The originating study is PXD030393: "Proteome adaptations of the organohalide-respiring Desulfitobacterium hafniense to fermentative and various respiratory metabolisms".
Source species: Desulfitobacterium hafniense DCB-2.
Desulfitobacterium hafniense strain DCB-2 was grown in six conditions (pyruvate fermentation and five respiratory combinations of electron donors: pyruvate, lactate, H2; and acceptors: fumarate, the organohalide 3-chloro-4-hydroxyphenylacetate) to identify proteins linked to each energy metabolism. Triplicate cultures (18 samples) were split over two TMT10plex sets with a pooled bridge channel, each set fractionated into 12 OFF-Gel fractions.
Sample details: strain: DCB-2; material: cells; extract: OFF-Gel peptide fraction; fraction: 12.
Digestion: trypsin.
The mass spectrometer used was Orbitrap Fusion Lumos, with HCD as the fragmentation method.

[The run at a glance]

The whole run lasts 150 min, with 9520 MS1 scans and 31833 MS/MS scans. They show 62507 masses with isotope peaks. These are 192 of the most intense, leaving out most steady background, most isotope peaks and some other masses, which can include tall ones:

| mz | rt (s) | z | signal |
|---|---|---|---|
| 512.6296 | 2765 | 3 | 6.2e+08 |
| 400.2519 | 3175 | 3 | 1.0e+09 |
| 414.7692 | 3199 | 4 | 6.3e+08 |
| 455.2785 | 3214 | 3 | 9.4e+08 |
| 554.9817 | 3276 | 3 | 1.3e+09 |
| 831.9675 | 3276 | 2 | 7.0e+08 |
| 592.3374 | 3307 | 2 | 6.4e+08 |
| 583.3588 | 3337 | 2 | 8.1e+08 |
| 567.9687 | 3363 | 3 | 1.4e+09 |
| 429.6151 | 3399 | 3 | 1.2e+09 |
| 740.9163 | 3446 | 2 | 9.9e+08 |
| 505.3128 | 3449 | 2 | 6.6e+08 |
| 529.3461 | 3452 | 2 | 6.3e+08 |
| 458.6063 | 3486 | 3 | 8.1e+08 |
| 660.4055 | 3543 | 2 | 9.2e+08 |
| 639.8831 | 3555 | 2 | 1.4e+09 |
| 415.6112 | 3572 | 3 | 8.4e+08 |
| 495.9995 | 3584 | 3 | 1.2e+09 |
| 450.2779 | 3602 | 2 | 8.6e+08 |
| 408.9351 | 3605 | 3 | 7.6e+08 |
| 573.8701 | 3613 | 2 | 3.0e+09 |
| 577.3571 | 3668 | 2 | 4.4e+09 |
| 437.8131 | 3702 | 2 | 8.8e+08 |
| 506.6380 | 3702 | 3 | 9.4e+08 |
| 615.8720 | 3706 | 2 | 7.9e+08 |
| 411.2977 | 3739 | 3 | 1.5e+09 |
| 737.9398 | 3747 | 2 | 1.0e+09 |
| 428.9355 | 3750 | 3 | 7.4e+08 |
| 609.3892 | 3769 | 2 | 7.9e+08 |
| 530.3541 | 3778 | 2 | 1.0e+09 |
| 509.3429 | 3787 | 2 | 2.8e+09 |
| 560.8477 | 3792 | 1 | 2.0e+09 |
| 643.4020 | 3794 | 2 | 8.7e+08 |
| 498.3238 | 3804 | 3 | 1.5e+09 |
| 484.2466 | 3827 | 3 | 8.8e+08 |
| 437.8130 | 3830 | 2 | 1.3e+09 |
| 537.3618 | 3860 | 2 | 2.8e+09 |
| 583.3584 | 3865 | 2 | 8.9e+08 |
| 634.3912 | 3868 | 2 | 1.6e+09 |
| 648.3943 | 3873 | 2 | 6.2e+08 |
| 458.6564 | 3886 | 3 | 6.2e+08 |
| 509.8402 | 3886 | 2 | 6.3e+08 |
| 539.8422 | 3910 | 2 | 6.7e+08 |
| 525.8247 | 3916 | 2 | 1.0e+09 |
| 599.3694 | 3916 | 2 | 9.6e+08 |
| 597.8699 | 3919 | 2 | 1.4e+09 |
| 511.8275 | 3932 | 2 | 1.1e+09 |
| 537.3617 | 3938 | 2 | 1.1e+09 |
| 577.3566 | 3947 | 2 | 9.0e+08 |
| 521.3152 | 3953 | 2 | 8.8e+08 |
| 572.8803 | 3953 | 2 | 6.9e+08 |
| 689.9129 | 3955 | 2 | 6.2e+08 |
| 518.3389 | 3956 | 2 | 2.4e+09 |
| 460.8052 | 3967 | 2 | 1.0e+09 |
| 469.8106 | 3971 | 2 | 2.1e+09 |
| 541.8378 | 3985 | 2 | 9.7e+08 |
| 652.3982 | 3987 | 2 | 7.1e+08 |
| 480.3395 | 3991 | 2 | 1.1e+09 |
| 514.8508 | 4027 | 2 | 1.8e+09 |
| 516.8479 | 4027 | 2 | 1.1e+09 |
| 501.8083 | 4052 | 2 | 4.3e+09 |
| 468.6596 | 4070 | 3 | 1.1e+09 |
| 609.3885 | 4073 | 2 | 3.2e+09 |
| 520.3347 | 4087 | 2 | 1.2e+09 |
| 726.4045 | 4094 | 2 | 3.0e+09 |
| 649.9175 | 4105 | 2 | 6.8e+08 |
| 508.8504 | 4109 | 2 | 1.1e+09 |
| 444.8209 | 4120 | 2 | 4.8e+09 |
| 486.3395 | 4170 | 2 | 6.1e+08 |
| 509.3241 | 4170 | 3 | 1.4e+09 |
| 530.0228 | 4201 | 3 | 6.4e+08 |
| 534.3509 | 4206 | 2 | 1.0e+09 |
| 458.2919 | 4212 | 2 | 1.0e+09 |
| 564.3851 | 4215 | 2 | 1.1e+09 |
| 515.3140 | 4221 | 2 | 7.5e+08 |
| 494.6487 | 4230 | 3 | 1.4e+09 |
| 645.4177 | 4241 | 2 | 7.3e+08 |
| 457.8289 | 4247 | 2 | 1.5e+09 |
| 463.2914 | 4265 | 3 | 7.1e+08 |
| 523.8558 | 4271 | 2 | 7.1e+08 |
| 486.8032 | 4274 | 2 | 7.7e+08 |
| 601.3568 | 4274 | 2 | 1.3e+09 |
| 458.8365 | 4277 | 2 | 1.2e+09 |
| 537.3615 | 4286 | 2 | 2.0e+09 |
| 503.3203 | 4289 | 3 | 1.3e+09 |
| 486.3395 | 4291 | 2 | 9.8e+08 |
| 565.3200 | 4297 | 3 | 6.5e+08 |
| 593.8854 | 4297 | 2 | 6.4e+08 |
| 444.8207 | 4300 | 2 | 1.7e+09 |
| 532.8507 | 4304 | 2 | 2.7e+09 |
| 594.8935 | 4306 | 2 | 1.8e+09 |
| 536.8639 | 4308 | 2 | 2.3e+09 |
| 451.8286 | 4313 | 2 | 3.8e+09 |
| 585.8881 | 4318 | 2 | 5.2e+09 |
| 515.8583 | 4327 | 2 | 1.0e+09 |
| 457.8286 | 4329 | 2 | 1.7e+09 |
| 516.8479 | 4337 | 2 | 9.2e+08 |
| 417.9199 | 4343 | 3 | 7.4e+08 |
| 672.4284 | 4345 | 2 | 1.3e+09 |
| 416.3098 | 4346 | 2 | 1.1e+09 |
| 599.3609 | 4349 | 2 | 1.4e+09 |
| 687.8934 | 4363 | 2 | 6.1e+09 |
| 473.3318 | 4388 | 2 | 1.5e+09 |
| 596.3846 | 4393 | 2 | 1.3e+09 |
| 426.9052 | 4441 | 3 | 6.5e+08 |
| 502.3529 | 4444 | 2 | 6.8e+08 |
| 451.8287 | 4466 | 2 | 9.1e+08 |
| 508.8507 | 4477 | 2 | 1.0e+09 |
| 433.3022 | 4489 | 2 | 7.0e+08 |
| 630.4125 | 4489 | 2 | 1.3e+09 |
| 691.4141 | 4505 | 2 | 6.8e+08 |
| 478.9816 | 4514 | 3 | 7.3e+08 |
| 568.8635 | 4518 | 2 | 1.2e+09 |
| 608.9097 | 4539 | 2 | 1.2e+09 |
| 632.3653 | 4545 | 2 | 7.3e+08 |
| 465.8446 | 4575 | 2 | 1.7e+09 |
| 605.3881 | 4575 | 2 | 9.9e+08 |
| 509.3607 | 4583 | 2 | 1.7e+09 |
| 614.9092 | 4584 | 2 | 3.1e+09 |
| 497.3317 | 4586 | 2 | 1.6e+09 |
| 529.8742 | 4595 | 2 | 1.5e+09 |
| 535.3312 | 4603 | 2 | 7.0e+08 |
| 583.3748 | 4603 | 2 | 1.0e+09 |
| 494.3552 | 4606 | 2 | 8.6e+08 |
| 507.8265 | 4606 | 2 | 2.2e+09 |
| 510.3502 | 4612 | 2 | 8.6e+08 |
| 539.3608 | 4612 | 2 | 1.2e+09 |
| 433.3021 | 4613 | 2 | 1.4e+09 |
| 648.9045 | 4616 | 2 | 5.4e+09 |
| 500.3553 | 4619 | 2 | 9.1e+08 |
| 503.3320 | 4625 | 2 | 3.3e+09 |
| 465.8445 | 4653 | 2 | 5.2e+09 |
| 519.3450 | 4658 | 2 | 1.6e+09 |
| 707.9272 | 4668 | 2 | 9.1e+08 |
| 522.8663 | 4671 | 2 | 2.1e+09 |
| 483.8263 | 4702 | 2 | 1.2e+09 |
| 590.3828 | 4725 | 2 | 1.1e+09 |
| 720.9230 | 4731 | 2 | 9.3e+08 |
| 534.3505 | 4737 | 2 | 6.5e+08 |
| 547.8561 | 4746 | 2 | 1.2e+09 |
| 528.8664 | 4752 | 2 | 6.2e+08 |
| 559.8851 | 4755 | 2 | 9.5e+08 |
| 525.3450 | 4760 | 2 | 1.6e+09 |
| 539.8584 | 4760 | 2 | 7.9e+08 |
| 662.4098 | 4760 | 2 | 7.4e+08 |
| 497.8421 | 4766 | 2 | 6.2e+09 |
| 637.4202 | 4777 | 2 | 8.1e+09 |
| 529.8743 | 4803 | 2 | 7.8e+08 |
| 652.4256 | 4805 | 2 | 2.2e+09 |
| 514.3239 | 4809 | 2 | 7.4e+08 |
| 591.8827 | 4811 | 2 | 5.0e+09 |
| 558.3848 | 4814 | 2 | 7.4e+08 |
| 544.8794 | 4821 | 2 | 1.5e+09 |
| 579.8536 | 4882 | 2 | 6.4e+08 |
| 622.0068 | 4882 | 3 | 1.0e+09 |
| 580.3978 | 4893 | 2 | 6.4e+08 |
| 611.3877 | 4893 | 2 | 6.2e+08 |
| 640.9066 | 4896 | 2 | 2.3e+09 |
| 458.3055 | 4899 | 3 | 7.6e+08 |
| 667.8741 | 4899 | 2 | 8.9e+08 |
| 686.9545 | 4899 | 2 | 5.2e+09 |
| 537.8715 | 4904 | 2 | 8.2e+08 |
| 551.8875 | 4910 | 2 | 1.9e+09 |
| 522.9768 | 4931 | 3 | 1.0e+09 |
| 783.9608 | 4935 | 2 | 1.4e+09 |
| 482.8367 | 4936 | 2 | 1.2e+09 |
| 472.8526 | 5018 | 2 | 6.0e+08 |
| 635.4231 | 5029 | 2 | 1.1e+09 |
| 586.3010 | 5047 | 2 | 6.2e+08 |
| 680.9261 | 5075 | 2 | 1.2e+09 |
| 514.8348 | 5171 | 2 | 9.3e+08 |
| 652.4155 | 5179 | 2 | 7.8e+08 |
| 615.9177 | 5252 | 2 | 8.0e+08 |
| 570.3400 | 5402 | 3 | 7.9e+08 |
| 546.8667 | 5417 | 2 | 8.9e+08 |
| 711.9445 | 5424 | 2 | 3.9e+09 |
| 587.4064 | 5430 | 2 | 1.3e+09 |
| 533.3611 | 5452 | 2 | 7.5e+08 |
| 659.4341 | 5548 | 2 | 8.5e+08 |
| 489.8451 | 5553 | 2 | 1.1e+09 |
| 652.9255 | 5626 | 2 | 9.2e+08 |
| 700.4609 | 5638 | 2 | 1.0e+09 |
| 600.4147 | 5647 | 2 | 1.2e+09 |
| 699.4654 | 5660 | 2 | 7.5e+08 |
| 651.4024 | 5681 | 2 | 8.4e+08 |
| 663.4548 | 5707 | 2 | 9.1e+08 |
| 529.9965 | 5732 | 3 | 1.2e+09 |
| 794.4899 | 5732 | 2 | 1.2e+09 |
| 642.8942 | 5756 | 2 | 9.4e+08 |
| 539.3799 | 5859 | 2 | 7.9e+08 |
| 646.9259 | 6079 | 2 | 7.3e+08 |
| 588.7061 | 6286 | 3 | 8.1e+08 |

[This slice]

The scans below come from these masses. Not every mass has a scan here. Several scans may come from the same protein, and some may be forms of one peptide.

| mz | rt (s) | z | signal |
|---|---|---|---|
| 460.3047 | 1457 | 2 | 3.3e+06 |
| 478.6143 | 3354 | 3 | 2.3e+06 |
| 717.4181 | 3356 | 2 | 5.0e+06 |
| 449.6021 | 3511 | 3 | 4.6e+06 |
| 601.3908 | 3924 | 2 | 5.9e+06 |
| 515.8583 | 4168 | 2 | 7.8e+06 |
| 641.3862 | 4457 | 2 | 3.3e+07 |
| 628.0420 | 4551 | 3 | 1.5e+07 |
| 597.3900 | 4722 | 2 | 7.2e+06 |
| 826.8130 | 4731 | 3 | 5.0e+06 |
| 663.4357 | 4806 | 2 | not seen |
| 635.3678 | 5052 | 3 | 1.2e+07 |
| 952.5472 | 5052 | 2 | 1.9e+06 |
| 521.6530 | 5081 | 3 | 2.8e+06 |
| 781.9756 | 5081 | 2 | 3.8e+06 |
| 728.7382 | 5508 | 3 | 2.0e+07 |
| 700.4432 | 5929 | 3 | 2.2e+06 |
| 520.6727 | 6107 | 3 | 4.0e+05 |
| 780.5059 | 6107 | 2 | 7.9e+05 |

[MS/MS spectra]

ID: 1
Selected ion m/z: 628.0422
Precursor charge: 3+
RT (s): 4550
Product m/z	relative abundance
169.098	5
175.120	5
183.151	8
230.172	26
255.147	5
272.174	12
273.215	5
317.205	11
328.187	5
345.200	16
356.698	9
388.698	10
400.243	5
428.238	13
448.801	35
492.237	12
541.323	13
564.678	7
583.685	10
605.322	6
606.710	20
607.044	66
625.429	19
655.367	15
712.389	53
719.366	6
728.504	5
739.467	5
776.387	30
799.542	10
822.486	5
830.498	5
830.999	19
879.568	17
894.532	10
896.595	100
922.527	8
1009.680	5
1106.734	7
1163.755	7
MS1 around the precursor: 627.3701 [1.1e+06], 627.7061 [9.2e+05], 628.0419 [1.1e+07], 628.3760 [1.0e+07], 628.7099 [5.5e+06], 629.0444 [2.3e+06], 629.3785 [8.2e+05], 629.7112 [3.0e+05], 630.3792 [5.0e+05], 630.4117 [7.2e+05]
Proposed peptides:
  [TMT6plex]-DM[Oxidation]LNGPIPAVK[TMT6plex]PR (99%)
Identified fragments:
169.098 → int(PA)
175.120 → y1
230.172 → cleaved tag
255.147 → y2-NH3
272.174 → y2
317.205 → a1
345.200 → b1
428.238 → b2-CH4SO
448.801 → y6^2+
492.237 → b2
541.323 → b3-CH4SO
605.322 → b3
606.710 → precursor-CH4SO^3+
625.429 → int(PAVK[TMT6plex])
655.367 → b4-CH4SO
712.389 → b5-CH4SO
719.366 → b4
728.504 → y4
776.387 → b5
799.542 → y5
879.568 → y6-NH3
896.595 → y6
922.527 → b7-CH4SO
1009.680 → y7
1106.734 → y8
1163.755 → y9

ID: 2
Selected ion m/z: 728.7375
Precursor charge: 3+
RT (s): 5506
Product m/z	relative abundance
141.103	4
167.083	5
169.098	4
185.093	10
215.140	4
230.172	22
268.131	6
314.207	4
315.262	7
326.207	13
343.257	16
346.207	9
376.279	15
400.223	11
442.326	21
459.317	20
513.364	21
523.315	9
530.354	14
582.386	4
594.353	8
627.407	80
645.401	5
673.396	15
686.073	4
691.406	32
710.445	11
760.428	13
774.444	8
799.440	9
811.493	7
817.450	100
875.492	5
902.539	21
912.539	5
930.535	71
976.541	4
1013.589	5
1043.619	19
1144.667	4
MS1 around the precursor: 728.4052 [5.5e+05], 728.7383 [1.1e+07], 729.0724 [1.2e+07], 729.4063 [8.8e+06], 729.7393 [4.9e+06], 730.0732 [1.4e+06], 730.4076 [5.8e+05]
Proposed peptides:
  [TMT6plex]-IVAC[Carbamidomethyl]SGLLTTTM[Oxidation]PAM[Oxidation]K[TMT6plex] (99%)
Identified fragments:
141.103 → int(PA-CO)
169.098 → int(PA)
215.140 → int(LT)
230.172 → cleaved tag
314.207 → y4-CH4SO^2+
315.262 → a1
343.257 → b1
346.207 → y4^2+
376.279 → y1
442.326 → b2
459.317 → y2-CH4SO
513.364 → b3
523.315 → y2
530.354 → y3-CH4SO
594.353 → y3
627.407 → y4-CH4SO
645.401 → a4
673.396 → b4
691.406 → y4
760.428 → b5
774.444 → y5-CH4SO
799.440 → b6-H2O
817.450 → b6
875.492 → y6-CH4SO
902.539 → a7
930.535 → b7
976.541 → y7-CH4SO
1043.619 → b8
1144.667 → b9

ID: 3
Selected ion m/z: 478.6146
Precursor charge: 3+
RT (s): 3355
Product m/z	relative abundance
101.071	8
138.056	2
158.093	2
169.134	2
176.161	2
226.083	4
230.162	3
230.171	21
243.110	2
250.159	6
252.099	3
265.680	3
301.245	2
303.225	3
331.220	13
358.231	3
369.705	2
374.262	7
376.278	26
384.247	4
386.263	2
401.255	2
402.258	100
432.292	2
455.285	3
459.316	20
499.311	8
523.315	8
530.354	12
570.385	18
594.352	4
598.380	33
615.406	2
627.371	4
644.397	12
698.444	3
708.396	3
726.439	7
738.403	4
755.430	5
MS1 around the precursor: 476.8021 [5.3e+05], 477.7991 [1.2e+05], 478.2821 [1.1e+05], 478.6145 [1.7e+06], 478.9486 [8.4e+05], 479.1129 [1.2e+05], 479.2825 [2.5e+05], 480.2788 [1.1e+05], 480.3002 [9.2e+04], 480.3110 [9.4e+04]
Proposed peptides:
  [TMT6plex]-TAPVQNAM[Oxidation]K[TMT6plex] (99%)
Identified fragments:
101.071 → imm(Q)
230.171 → cleaved tag
243.110 → int(QN)
303.225 → a1
331.220 → b1
374.262 → a2
376.278 → y1
384.247 → b2-H2O
402.258 → b2
459.316 → y2-CH4SO
499.311 → b3
523.315 → y2
530.354 → y3-CH4SO
570.385 → a4
594.352 → y3
598.380 → b4
644.397 → y4-CH4SO
698.444 → a5
708.396 → y4
726.439 → b5

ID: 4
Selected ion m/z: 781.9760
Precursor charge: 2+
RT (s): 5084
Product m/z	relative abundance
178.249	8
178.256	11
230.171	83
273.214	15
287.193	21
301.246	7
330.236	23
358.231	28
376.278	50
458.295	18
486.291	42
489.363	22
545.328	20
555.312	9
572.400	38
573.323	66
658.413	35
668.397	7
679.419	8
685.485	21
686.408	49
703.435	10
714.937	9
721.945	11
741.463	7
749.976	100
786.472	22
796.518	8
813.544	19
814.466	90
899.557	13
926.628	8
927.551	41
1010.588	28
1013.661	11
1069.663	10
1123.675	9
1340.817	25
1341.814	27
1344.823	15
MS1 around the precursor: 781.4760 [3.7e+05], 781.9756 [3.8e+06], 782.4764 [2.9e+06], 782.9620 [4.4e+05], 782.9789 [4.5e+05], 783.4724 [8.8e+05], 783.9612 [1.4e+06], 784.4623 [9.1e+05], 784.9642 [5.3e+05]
Proposed peptides:
  [TMT6plex]-GAQSIQLM[Oxidation]IK[TMT6plex] (99%)
Identified fragments:
230.171 → cleaved tag
287.193 → b1
330.236 → a2
358.231 → b2
376.278 → y1
458.295 → a3
486.291 → b3
489.363 → y2
545.328 → a4
555.312 → b4-H2O
572.400 → y3-CH4SO
573.323 → b4
658.413 → a5
668.397 → b5-H2O
685.485 → y4-CH4SO
686.408 → b5
749.976 → precursor-CH4SO^2+
786.472 → a6
813.544 → y5-CH4SO
814.466 → b6
899.557 → a7
926.628 → y6-CH4SO
927.551 → b7
1010.588 → b8-CH4SO
1013.661 → y7-CH4SO
1123.675 → b9-CH4SO

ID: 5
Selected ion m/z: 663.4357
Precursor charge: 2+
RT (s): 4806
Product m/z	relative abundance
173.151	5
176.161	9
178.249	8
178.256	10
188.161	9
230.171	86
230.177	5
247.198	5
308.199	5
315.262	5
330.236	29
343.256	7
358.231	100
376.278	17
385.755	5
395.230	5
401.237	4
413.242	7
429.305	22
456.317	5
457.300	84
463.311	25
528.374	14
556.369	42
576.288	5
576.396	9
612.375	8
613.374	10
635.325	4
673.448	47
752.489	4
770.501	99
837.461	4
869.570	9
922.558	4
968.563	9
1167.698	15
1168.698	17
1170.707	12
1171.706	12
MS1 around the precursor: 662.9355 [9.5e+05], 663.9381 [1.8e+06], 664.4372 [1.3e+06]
Proposed peptides:
  [TMT6plex]-QVVPPLSK[TMT6plex] (99%)
Identified fragments:
230.171 → cleaved tag
308.199 → int(PPL)
330.236 → a1
358.231 → b1
376.278 → y1
385.755 → y5^2+
395.230 → int(PPLS)
429.305 → a2
457.300 → b2
463.311 → y2
528.374 → a3
556.369 → b3
576.396 → y3
673.448 → y4
752.489 → y5-H2O
770.501 → y5
869.570 → y6

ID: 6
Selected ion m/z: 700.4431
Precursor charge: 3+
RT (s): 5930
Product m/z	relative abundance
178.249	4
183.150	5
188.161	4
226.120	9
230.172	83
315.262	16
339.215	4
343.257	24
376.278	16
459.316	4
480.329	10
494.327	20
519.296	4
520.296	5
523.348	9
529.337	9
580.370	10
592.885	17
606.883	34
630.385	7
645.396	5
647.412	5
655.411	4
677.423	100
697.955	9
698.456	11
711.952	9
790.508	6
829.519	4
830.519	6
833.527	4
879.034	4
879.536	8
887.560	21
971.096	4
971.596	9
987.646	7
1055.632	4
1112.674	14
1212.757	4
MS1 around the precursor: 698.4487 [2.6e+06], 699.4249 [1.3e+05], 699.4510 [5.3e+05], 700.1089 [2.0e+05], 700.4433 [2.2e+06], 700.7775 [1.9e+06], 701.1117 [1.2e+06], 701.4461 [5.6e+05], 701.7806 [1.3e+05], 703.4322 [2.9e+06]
Proposed peptides:
  [TMT6plex]-IWTK[TMT6plex]PQPLPGFK[TMT6plex] (99%)
Identified fragments:
226.120 → int(PQ)
230.172 → cleaved tag
315.262 → a1
339.215 → y4^2+
343.257 → b1
376.278 → y1
459.316 → int(TK[TMT6plex])
494.327 → b4^2+
523.348 → y2
529.337 → b2
580.370 → y3
606.883 → b6^2+
630.385 → b3
645.396 → int(WTK[TMT6plex])
655.411 → b7^2+
677.423 → y4
711.952 → b8^2+
790.508 → y5
879.034 → y11^2+
879.536 → y11^2+ isotope
887.560 → y6
987.646 → b4
1112.674 → y8
1212.757 → b6

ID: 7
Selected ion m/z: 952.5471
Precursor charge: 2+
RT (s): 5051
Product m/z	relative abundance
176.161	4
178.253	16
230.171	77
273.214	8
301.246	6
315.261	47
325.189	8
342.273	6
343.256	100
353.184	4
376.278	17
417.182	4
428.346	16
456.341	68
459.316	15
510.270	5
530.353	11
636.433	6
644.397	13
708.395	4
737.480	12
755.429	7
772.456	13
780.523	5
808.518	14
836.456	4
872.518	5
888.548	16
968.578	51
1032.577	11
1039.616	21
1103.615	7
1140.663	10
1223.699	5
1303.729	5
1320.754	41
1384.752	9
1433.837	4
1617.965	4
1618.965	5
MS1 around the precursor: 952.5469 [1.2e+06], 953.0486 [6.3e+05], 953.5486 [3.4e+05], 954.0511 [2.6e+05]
Relative to scan 3, the neutral mass is about 470.26 Da heavier. The peaks in common include that scan's y1 and y4. Shifted by that mass: scan 3's b2 to 872.518 (b6 here).
Proposed peptides:
  [TMT6plex]-LLPM[Oxidation]TAPVQNAM[Oxidation]K[TMT6plex] (98%)
Identified fragments:
230.171 → cleaved tag
315.261 → a1
325.189 → int(PVQ)
343.256 → b1
376.278 → y1
417.182 → int(PM[Oxidation]TA)
428.346 → a2
456.341 → b2
459.316 → y2-CH4SO
510.270 → int(PVQNA)
530.353 → y3-CH4SO
636.433 → b4-CH4SO
644.397 → y4-CH4SO
708.395 → y4
737.480 → b5-CH4SO
772.456 → y5-CH4SO
808.518 → b6-CH4SO
836.456 → y5
872.518 → b6
968.578 → y7-CH4SO
1032.577 → y7
1039.616 → y8-CH4SO
1103.615 → y8
1140.663 → y9-CH4SO
1384.752 → y11-CH4SO

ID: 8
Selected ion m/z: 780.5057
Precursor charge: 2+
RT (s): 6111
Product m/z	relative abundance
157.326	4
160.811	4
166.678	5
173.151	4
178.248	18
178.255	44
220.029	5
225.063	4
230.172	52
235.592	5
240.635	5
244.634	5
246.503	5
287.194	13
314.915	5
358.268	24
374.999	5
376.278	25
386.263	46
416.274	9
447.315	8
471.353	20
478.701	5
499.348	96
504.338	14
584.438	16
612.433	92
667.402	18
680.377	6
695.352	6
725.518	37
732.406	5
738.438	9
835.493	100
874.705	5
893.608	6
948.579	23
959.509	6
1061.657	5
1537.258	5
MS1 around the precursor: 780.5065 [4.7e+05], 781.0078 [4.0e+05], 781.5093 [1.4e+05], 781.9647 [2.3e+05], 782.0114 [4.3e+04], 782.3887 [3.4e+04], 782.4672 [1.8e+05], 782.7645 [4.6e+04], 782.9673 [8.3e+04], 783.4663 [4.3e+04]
Proposed peptides:
  [TMT6plex]-GVLIIPAYGAK[TMT6plex] (99%)
Identified fragments:
230.172 → cleaved tag
287.194 → b1
358.268 → a2
376.278 → y1
386.263 → b2
447.315 → y2
471.353 → a3
499.348 → b3
504.338 → y3
584.438 → a4
612.433 → b4
667.402 → y4
725.518 → b5
738.438 → y5
835.493 → y6
893.608 → b7
948.579 → y7
1061.657 → y8

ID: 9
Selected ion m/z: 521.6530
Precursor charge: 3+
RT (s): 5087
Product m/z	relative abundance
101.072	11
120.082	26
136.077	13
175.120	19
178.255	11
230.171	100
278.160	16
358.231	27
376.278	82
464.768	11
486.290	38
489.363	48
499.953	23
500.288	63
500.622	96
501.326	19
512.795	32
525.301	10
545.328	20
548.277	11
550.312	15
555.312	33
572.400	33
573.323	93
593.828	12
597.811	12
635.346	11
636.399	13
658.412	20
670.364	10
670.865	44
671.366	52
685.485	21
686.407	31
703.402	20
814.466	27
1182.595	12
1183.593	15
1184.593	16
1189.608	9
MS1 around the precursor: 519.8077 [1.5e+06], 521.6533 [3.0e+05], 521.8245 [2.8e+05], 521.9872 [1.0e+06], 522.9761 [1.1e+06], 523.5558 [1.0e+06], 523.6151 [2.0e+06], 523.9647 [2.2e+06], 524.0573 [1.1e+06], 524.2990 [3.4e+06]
The same neutral mass as scan 4, in a different charge state and at about the same time. The peaks in common include scan 4's b2, b3, b4, b5, b6, y1 and y2.
Proposed peptides:
  [TMT6plex]-GAQSIQLM[Oxidation]IK[TMT6plex] (99%)
Identified fragments:
101.072 → imm(Q)
230.171 → cleaved tag
358.231 → b2
376.278 → y1
486.290 → b3
489.363 → y2
545.328 → a4
555.312 → b4-H2O
572.400 → y3-CH4SO
573.323 → b4
636.399 → y3
658.412 → a5
685.485 → y4-CH4SO
686.407 → b5
814.466 → b6

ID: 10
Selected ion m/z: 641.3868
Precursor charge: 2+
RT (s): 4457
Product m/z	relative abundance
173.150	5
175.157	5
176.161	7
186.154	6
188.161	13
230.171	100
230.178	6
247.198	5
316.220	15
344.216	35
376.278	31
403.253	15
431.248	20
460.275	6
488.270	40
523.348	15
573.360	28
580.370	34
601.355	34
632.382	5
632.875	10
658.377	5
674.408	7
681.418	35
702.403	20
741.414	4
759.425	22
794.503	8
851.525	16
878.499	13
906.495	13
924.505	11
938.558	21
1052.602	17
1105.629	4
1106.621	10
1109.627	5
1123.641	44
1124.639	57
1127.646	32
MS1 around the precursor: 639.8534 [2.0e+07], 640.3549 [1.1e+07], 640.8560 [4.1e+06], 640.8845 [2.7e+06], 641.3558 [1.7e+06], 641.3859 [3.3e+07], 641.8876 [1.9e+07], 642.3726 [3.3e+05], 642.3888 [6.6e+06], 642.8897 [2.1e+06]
Proposed peptides:
  [TMT6plex]-NSGLTGFK[TMT6plex] (99%)
Identified fragments:
230.171 → cleaved tag
316.220 → a1
344.216 → b1
376.278 → y1
403.253 → a2
431.248 → b2
460.275 → a3
488.270 → b3
523.348 → y2
573.360 → a4
580.370 → y3
601.355 → b4
632.382 → precursor-H2O^2+
632.875 → precursor-NH3^2+
674.408 → a5
681.418 → y4
702.403 → b5
741.414 → b6-H2O
759.425 → b6
794.503 → y5
851.525 → y6
878.499 → a7
906.495 → b7
938.558 → y7

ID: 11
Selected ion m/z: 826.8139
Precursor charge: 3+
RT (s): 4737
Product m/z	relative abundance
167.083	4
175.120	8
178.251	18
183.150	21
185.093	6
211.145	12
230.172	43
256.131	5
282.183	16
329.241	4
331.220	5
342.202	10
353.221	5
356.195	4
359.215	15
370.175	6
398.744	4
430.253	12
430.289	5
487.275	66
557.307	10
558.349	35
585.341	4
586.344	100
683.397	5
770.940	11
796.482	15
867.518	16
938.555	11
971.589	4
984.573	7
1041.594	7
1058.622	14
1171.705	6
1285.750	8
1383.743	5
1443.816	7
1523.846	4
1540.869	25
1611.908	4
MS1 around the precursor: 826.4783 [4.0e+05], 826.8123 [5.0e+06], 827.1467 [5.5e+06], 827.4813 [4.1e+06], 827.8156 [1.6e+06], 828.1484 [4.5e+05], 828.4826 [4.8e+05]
Proposed peptides:
  [TMT6plex]-EAGVPIAAPSANLSGK[TMT6plex]PSPTR (99%)
Identified fragments:
167.083 → int(PS-H2O)
175.120 → y1
183.150 → int(PI-CO)
185.093 → int(PS)
211.145 → int(PI)
230.172 → cleaved tag
256.131 → int(APS)
282.183 → int(PIA)
331.220 → a1
353.221 → int(PIAA)
356.195 → y3-NH3
359.215 → b1
370.175 → int(PSAN)
430.253 → b2
487.275 → b3
557.307 → y5
558.349 → a4
586.344 → b4
683.397 → b5
770.940 → y13^2+
796.482 → b6
867.518 → b7
938.555 → b8
971.589 → y7
1041.594 → y8-NH3
1058.622 → y8
1171.705 → y9
1285.750 → y10
1443.816 → y12
1523.846 → y13-NH3
1540.869 → y13
1611.908 → y14

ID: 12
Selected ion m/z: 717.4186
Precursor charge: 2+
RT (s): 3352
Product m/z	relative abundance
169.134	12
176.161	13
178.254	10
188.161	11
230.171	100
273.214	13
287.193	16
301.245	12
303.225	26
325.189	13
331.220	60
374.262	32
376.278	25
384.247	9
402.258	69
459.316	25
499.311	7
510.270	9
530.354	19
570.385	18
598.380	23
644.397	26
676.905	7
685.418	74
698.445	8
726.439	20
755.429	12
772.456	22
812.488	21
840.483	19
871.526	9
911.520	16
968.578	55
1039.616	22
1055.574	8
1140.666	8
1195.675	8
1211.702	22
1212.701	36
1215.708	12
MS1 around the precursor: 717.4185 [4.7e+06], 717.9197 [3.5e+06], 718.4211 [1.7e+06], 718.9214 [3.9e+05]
The same neutral mass as scan 3, in a different charge state and at about the same time. Recurring here: scan 3's b1, b2, b3, b4, b5 and y1.
Proposed peptides:
  [TMT6plex]-TAPVQNAM[Oxidation]K[TMT6plex] (99%)
Identified fragments:
230.171 → cleaved tag
303.225 → a1
325.189 → int(PVQ)
331.220 → b1
374.262 → a2
376.278 → y1
384.247 → b2-H2O
402.258 → b2
459.316 → y2-CH4SO
499.311 → b3
510.270 → int(PVQNA)
530.354 → y3-CH4SO
570.385 → a4
598.380 → b4
644.397 → y4-CH4SO
685.418 → precursor-CH4SO^2+
698.445 → a5
726.439 → b5
772.456 → y5-CH4SO
812.488 → a6
840.483 → b6
871.526 → y6-CH4SO
911.520 → b7
968.578 → y7-CH4SO
1039.616 → y8-CH4SO

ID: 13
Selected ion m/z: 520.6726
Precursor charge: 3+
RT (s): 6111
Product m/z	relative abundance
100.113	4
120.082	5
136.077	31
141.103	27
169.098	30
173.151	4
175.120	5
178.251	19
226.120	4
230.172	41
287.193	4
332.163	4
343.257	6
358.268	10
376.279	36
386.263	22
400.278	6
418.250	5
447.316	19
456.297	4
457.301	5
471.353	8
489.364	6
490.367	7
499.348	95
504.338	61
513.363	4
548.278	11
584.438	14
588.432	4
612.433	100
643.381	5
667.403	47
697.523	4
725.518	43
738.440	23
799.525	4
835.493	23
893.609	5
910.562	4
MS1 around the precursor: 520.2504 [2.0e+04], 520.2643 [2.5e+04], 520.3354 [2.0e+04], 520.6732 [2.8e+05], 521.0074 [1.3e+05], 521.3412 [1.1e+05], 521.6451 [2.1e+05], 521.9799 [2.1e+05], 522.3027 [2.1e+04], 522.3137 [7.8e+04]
The same neutral mass as scan 8, at another charge and at about the same time. Shared peaks include scan 8's b5, b7, y1, y2, y3, y4, y5 and y6.
Proposed peptides:
  [TMT6plex]-GVLIIPAYGAK[TMT6plex] (99%)
Identified fragments:
136.077 → imm(Y)
141.103 → int(PA-CO)
169.098 → int(PA)
230.172 → cleaved tag
287.193 → b1
332.163 → int(PAY)
358.268 → a2
376.279 → y1
386.263 → b2
418.250 → y6^2+
447.316 → y2
471.353 → a3
499.348 → b3
504.338 → y3
584.438 → a4
612.433 → b4
667.403 → y4
697.523 → a5
725.518 → b5
738.440 → y5
835.493 → y6
893.609 → b7

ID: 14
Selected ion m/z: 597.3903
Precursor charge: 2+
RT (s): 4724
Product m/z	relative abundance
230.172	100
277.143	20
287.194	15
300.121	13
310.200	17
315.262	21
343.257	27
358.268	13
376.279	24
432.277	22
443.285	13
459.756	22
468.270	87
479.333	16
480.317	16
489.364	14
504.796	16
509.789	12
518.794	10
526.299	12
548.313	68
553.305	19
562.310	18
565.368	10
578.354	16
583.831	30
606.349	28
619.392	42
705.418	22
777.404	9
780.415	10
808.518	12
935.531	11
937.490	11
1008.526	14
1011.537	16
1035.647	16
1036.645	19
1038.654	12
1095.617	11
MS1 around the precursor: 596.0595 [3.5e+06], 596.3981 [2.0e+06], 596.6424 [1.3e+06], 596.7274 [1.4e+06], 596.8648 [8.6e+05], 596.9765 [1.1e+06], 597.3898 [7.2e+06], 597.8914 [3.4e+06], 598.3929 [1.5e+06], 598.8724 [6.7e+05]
Proposed peptides:
  [TMT6plex]-GVGYVIK[TMT6plex] (99%)
Identified fragments:
230.172 → cleaved tag
287.194 → b1
358.268 → a2
376.279 → y1
443.285 → b3
489.364 → y2
578.354 → a4
606.349 → b4
705.418 → b5
808.518 → y5

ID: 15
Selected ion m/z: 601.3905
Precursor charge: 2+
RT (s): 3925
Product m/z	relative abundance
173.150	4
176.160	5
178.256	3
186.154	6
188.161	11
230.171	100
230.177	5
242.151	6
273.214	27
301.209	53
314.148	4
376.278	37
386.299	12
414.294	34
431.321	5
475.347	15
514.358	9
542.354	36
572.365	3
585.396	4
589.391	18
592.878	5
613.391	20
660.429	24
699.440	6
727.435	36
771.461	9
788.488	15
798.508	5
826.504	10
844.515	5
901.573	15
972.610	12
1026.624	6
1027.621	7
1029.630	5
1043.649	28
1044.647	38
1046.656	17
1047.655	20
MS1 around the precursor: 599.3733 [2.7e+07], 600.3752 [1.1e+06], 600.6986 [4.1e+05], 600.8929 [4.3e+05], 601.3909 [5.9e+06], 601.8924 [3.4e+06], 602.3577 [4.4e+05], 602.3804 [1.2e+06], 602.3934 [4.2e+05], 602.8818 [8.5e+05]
Proposed peptides:
  [TMT6plex]-ALQANVK[TMT6plex] (95%)
Identified fragments:
230.171 → cleaved tag
242.151 → int(LQ)
273.214 → a1
301.209 → b1
314.148 → int(QAN)
376.278 → y1
386.299 → a2
414.294 → b2
475.347 → y2
514.358 → a3
542.354 → b3
572.365 → y3-NH3
585.396 → a4
589.391 → y3
592.878 → precursor-NH3^2+
613.391 → b4
660.429 → y4
699.440 → a5
727.435 → b5
771.461 → y5-NH3
788.488 → y5
798.508 → a6
826.504 → b6
901.573 → y6

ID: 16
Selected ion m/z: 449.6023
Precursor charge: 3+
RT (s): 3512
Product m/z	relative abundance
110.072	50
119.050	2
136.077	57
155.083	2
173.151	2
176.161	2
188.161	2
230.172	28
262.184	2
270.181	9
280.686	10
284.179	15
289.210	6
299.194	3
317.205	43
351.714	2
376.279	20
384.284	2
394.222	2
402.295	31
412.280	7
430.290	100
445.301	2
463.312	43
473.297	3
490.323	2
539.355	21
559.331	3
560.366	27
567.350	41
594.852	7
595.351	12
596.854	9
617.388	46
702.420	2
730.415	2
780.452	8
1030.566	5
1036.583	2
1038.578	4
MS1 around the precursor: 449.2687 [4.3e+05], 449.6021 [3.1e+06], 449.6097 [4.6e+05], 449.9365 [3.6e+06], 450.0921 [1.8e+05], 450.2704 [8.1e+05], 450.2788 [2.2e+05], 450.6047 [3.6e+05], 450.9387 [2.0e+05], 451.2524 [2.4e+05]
Proposed peptides:
  [TMT6plex]-SIHYGPSK[TMT6plex] (99%)
Identified fragments:
110.072 → imm(H)
136.077 → imm(Y)
155.083 → int(GP)
230.172 → cleaved tag
280.686 → y3^2+
284.179 → b3^2+
289.210 → a1
317.205 → b1
376.279 → y1
394.222 → b5^2+
402.295 → a2
412.280 → b2-H2O
430.290 → b2
445.301 → y2-H2O
463.312 → y2
539.355 → a3
560.366 → y3
567.350 → b3
617.388 → y4
702.420 → a4
730.415 → b4
780.452 → y5

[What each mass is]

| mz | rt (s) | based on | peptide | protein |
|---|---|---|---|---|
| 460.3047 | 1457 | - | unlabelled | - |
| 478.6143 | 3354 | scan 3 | [TMT6plex]-TAPVQNAM[Oxidation]K[TMT6plex] | inorganic diphosphatase (B8FP42) |
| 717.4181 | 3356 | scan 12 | [TMT6plex]-TAPVQNAM[Oxidation]K[TMT6plex] | inorganic diphosphatase (B8FP42) |
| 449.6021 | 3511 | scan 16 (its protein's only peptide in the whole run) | [TMT6plex]-SIHYGPSK[TMT6plex] | Uncharacterized protein (B8G2P1) (rests on one peptide) |
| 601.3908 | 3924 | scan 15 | [TMT6plex]-ALQANVK[TMT6plex] | Single-stranded-DNA-specific exonuclease RecJ (B8FQU1) |
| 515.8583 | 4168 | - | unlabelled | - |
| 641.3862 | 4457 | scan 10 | [TMT6plex]-NSGLTGFK[TMT6plex] | Cobalamin B12-binding domain protein (B8FXL1) |
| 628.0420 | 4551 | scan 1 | [TMT6plex]-DM[Oxidation]LNGPIPAVK[TMT6plex]PR | inorganic diphosphatase (B8FP42) |
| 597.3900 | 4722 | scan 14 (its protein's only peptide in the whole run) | [TMT6plex]-GVGYVIK[TMT6plex] | Stage 0 sporulation protein A homolog (B8FSQ3) (rests on one peptide) |
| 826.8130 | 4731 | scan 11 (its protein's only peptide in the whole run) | [TMT6plex]-EAGVPIAAPSANLSGK[TMT6plex]PSPTR | Threonylcarbamoyl-AMP synthase (B8FZ74) (rests on one peptide) |
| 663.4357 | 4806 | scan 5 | [TMT6plex]-QVVPPLSK[TMT6plex] | inorganic diphosphatase (B8FP42) |
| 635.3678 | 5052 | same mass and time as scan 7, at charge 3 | [TMT6plex]-LLPM[Oxidation]TAPVQNAM[Oxidation]K[TMT6plex] | inorganic diphosphatase (B8FP42) |
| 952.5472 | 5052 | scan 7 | [TMT6plex]-LLPM[Oxidation]TAPVQNAM[Oxidation]K[TMT6plex] | inorganic diphosphatase (B8FP42) |
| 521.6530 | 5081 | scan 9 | [TMT6plex]-GAQSIQLM[Oxidation]IK[TMT6plex] | Single-stranded-DNA-specific exonuclease RecJ (B8FQU1) |
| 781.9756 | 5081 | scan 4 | [TMT6plex]-GAQSIQLM[Oxidation]IK[TMT6plex] | Single-stranded-DNA-specific exonuclease RecJ (B8FQU1) |
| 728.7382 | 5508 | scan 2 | [TMT6plex]-IVAC[Carbamidomethyl]SGLLTTTM[Oxidation]PAM[Oxidation]K[TMT6plex] | Cobalamin B12-binding domain protein (B8FXL1) |
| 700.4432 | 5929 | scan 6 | [TMT6plex]-IWTK[TMT6plex]PQPLPGFK[TMT6plex] | Single-stranded-DNA-specific exonuclease RecJ (B8FQU1) |
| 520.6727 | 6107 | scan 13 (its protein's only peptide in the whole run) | [TMT6plex]-GVLIIPAYGAK[TMT6plex] | ATP-dependent DNA helicase replicase (B8FST8) (rests on one peptide) |
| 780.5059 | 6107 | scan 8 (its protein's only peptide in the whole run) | [TMT6plex]-GVLIIPAYGAK[TMT6plex] | ATP-dependent DNA helicase replicase (B8FST8) (rests on one peptide) |

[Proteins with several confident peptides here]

- Scans 1, 3, 5, 7 and 12: 4 peptides of inorganic diphosphatase (Dhaf_1515, B8FP42). These scans cover residues 72-84, 240-252 and 533-540 of its 544 residues.
- Scans 2 and 10: 2 peptides of Cobalamin B12-binding domain protein (Dhaf_4611, B8FXL1). These scans cover residues 142-157 and 165-172 of its 210 residues.
- Scans 4, 6, 9 and 15: 3 peptides of Single-stranded-DNA-specific exonuclease RecJ (Dhaf_3611, B8FQU1). These scans cover residues 5-16, 134-140 and 554-563 of its 801 residues.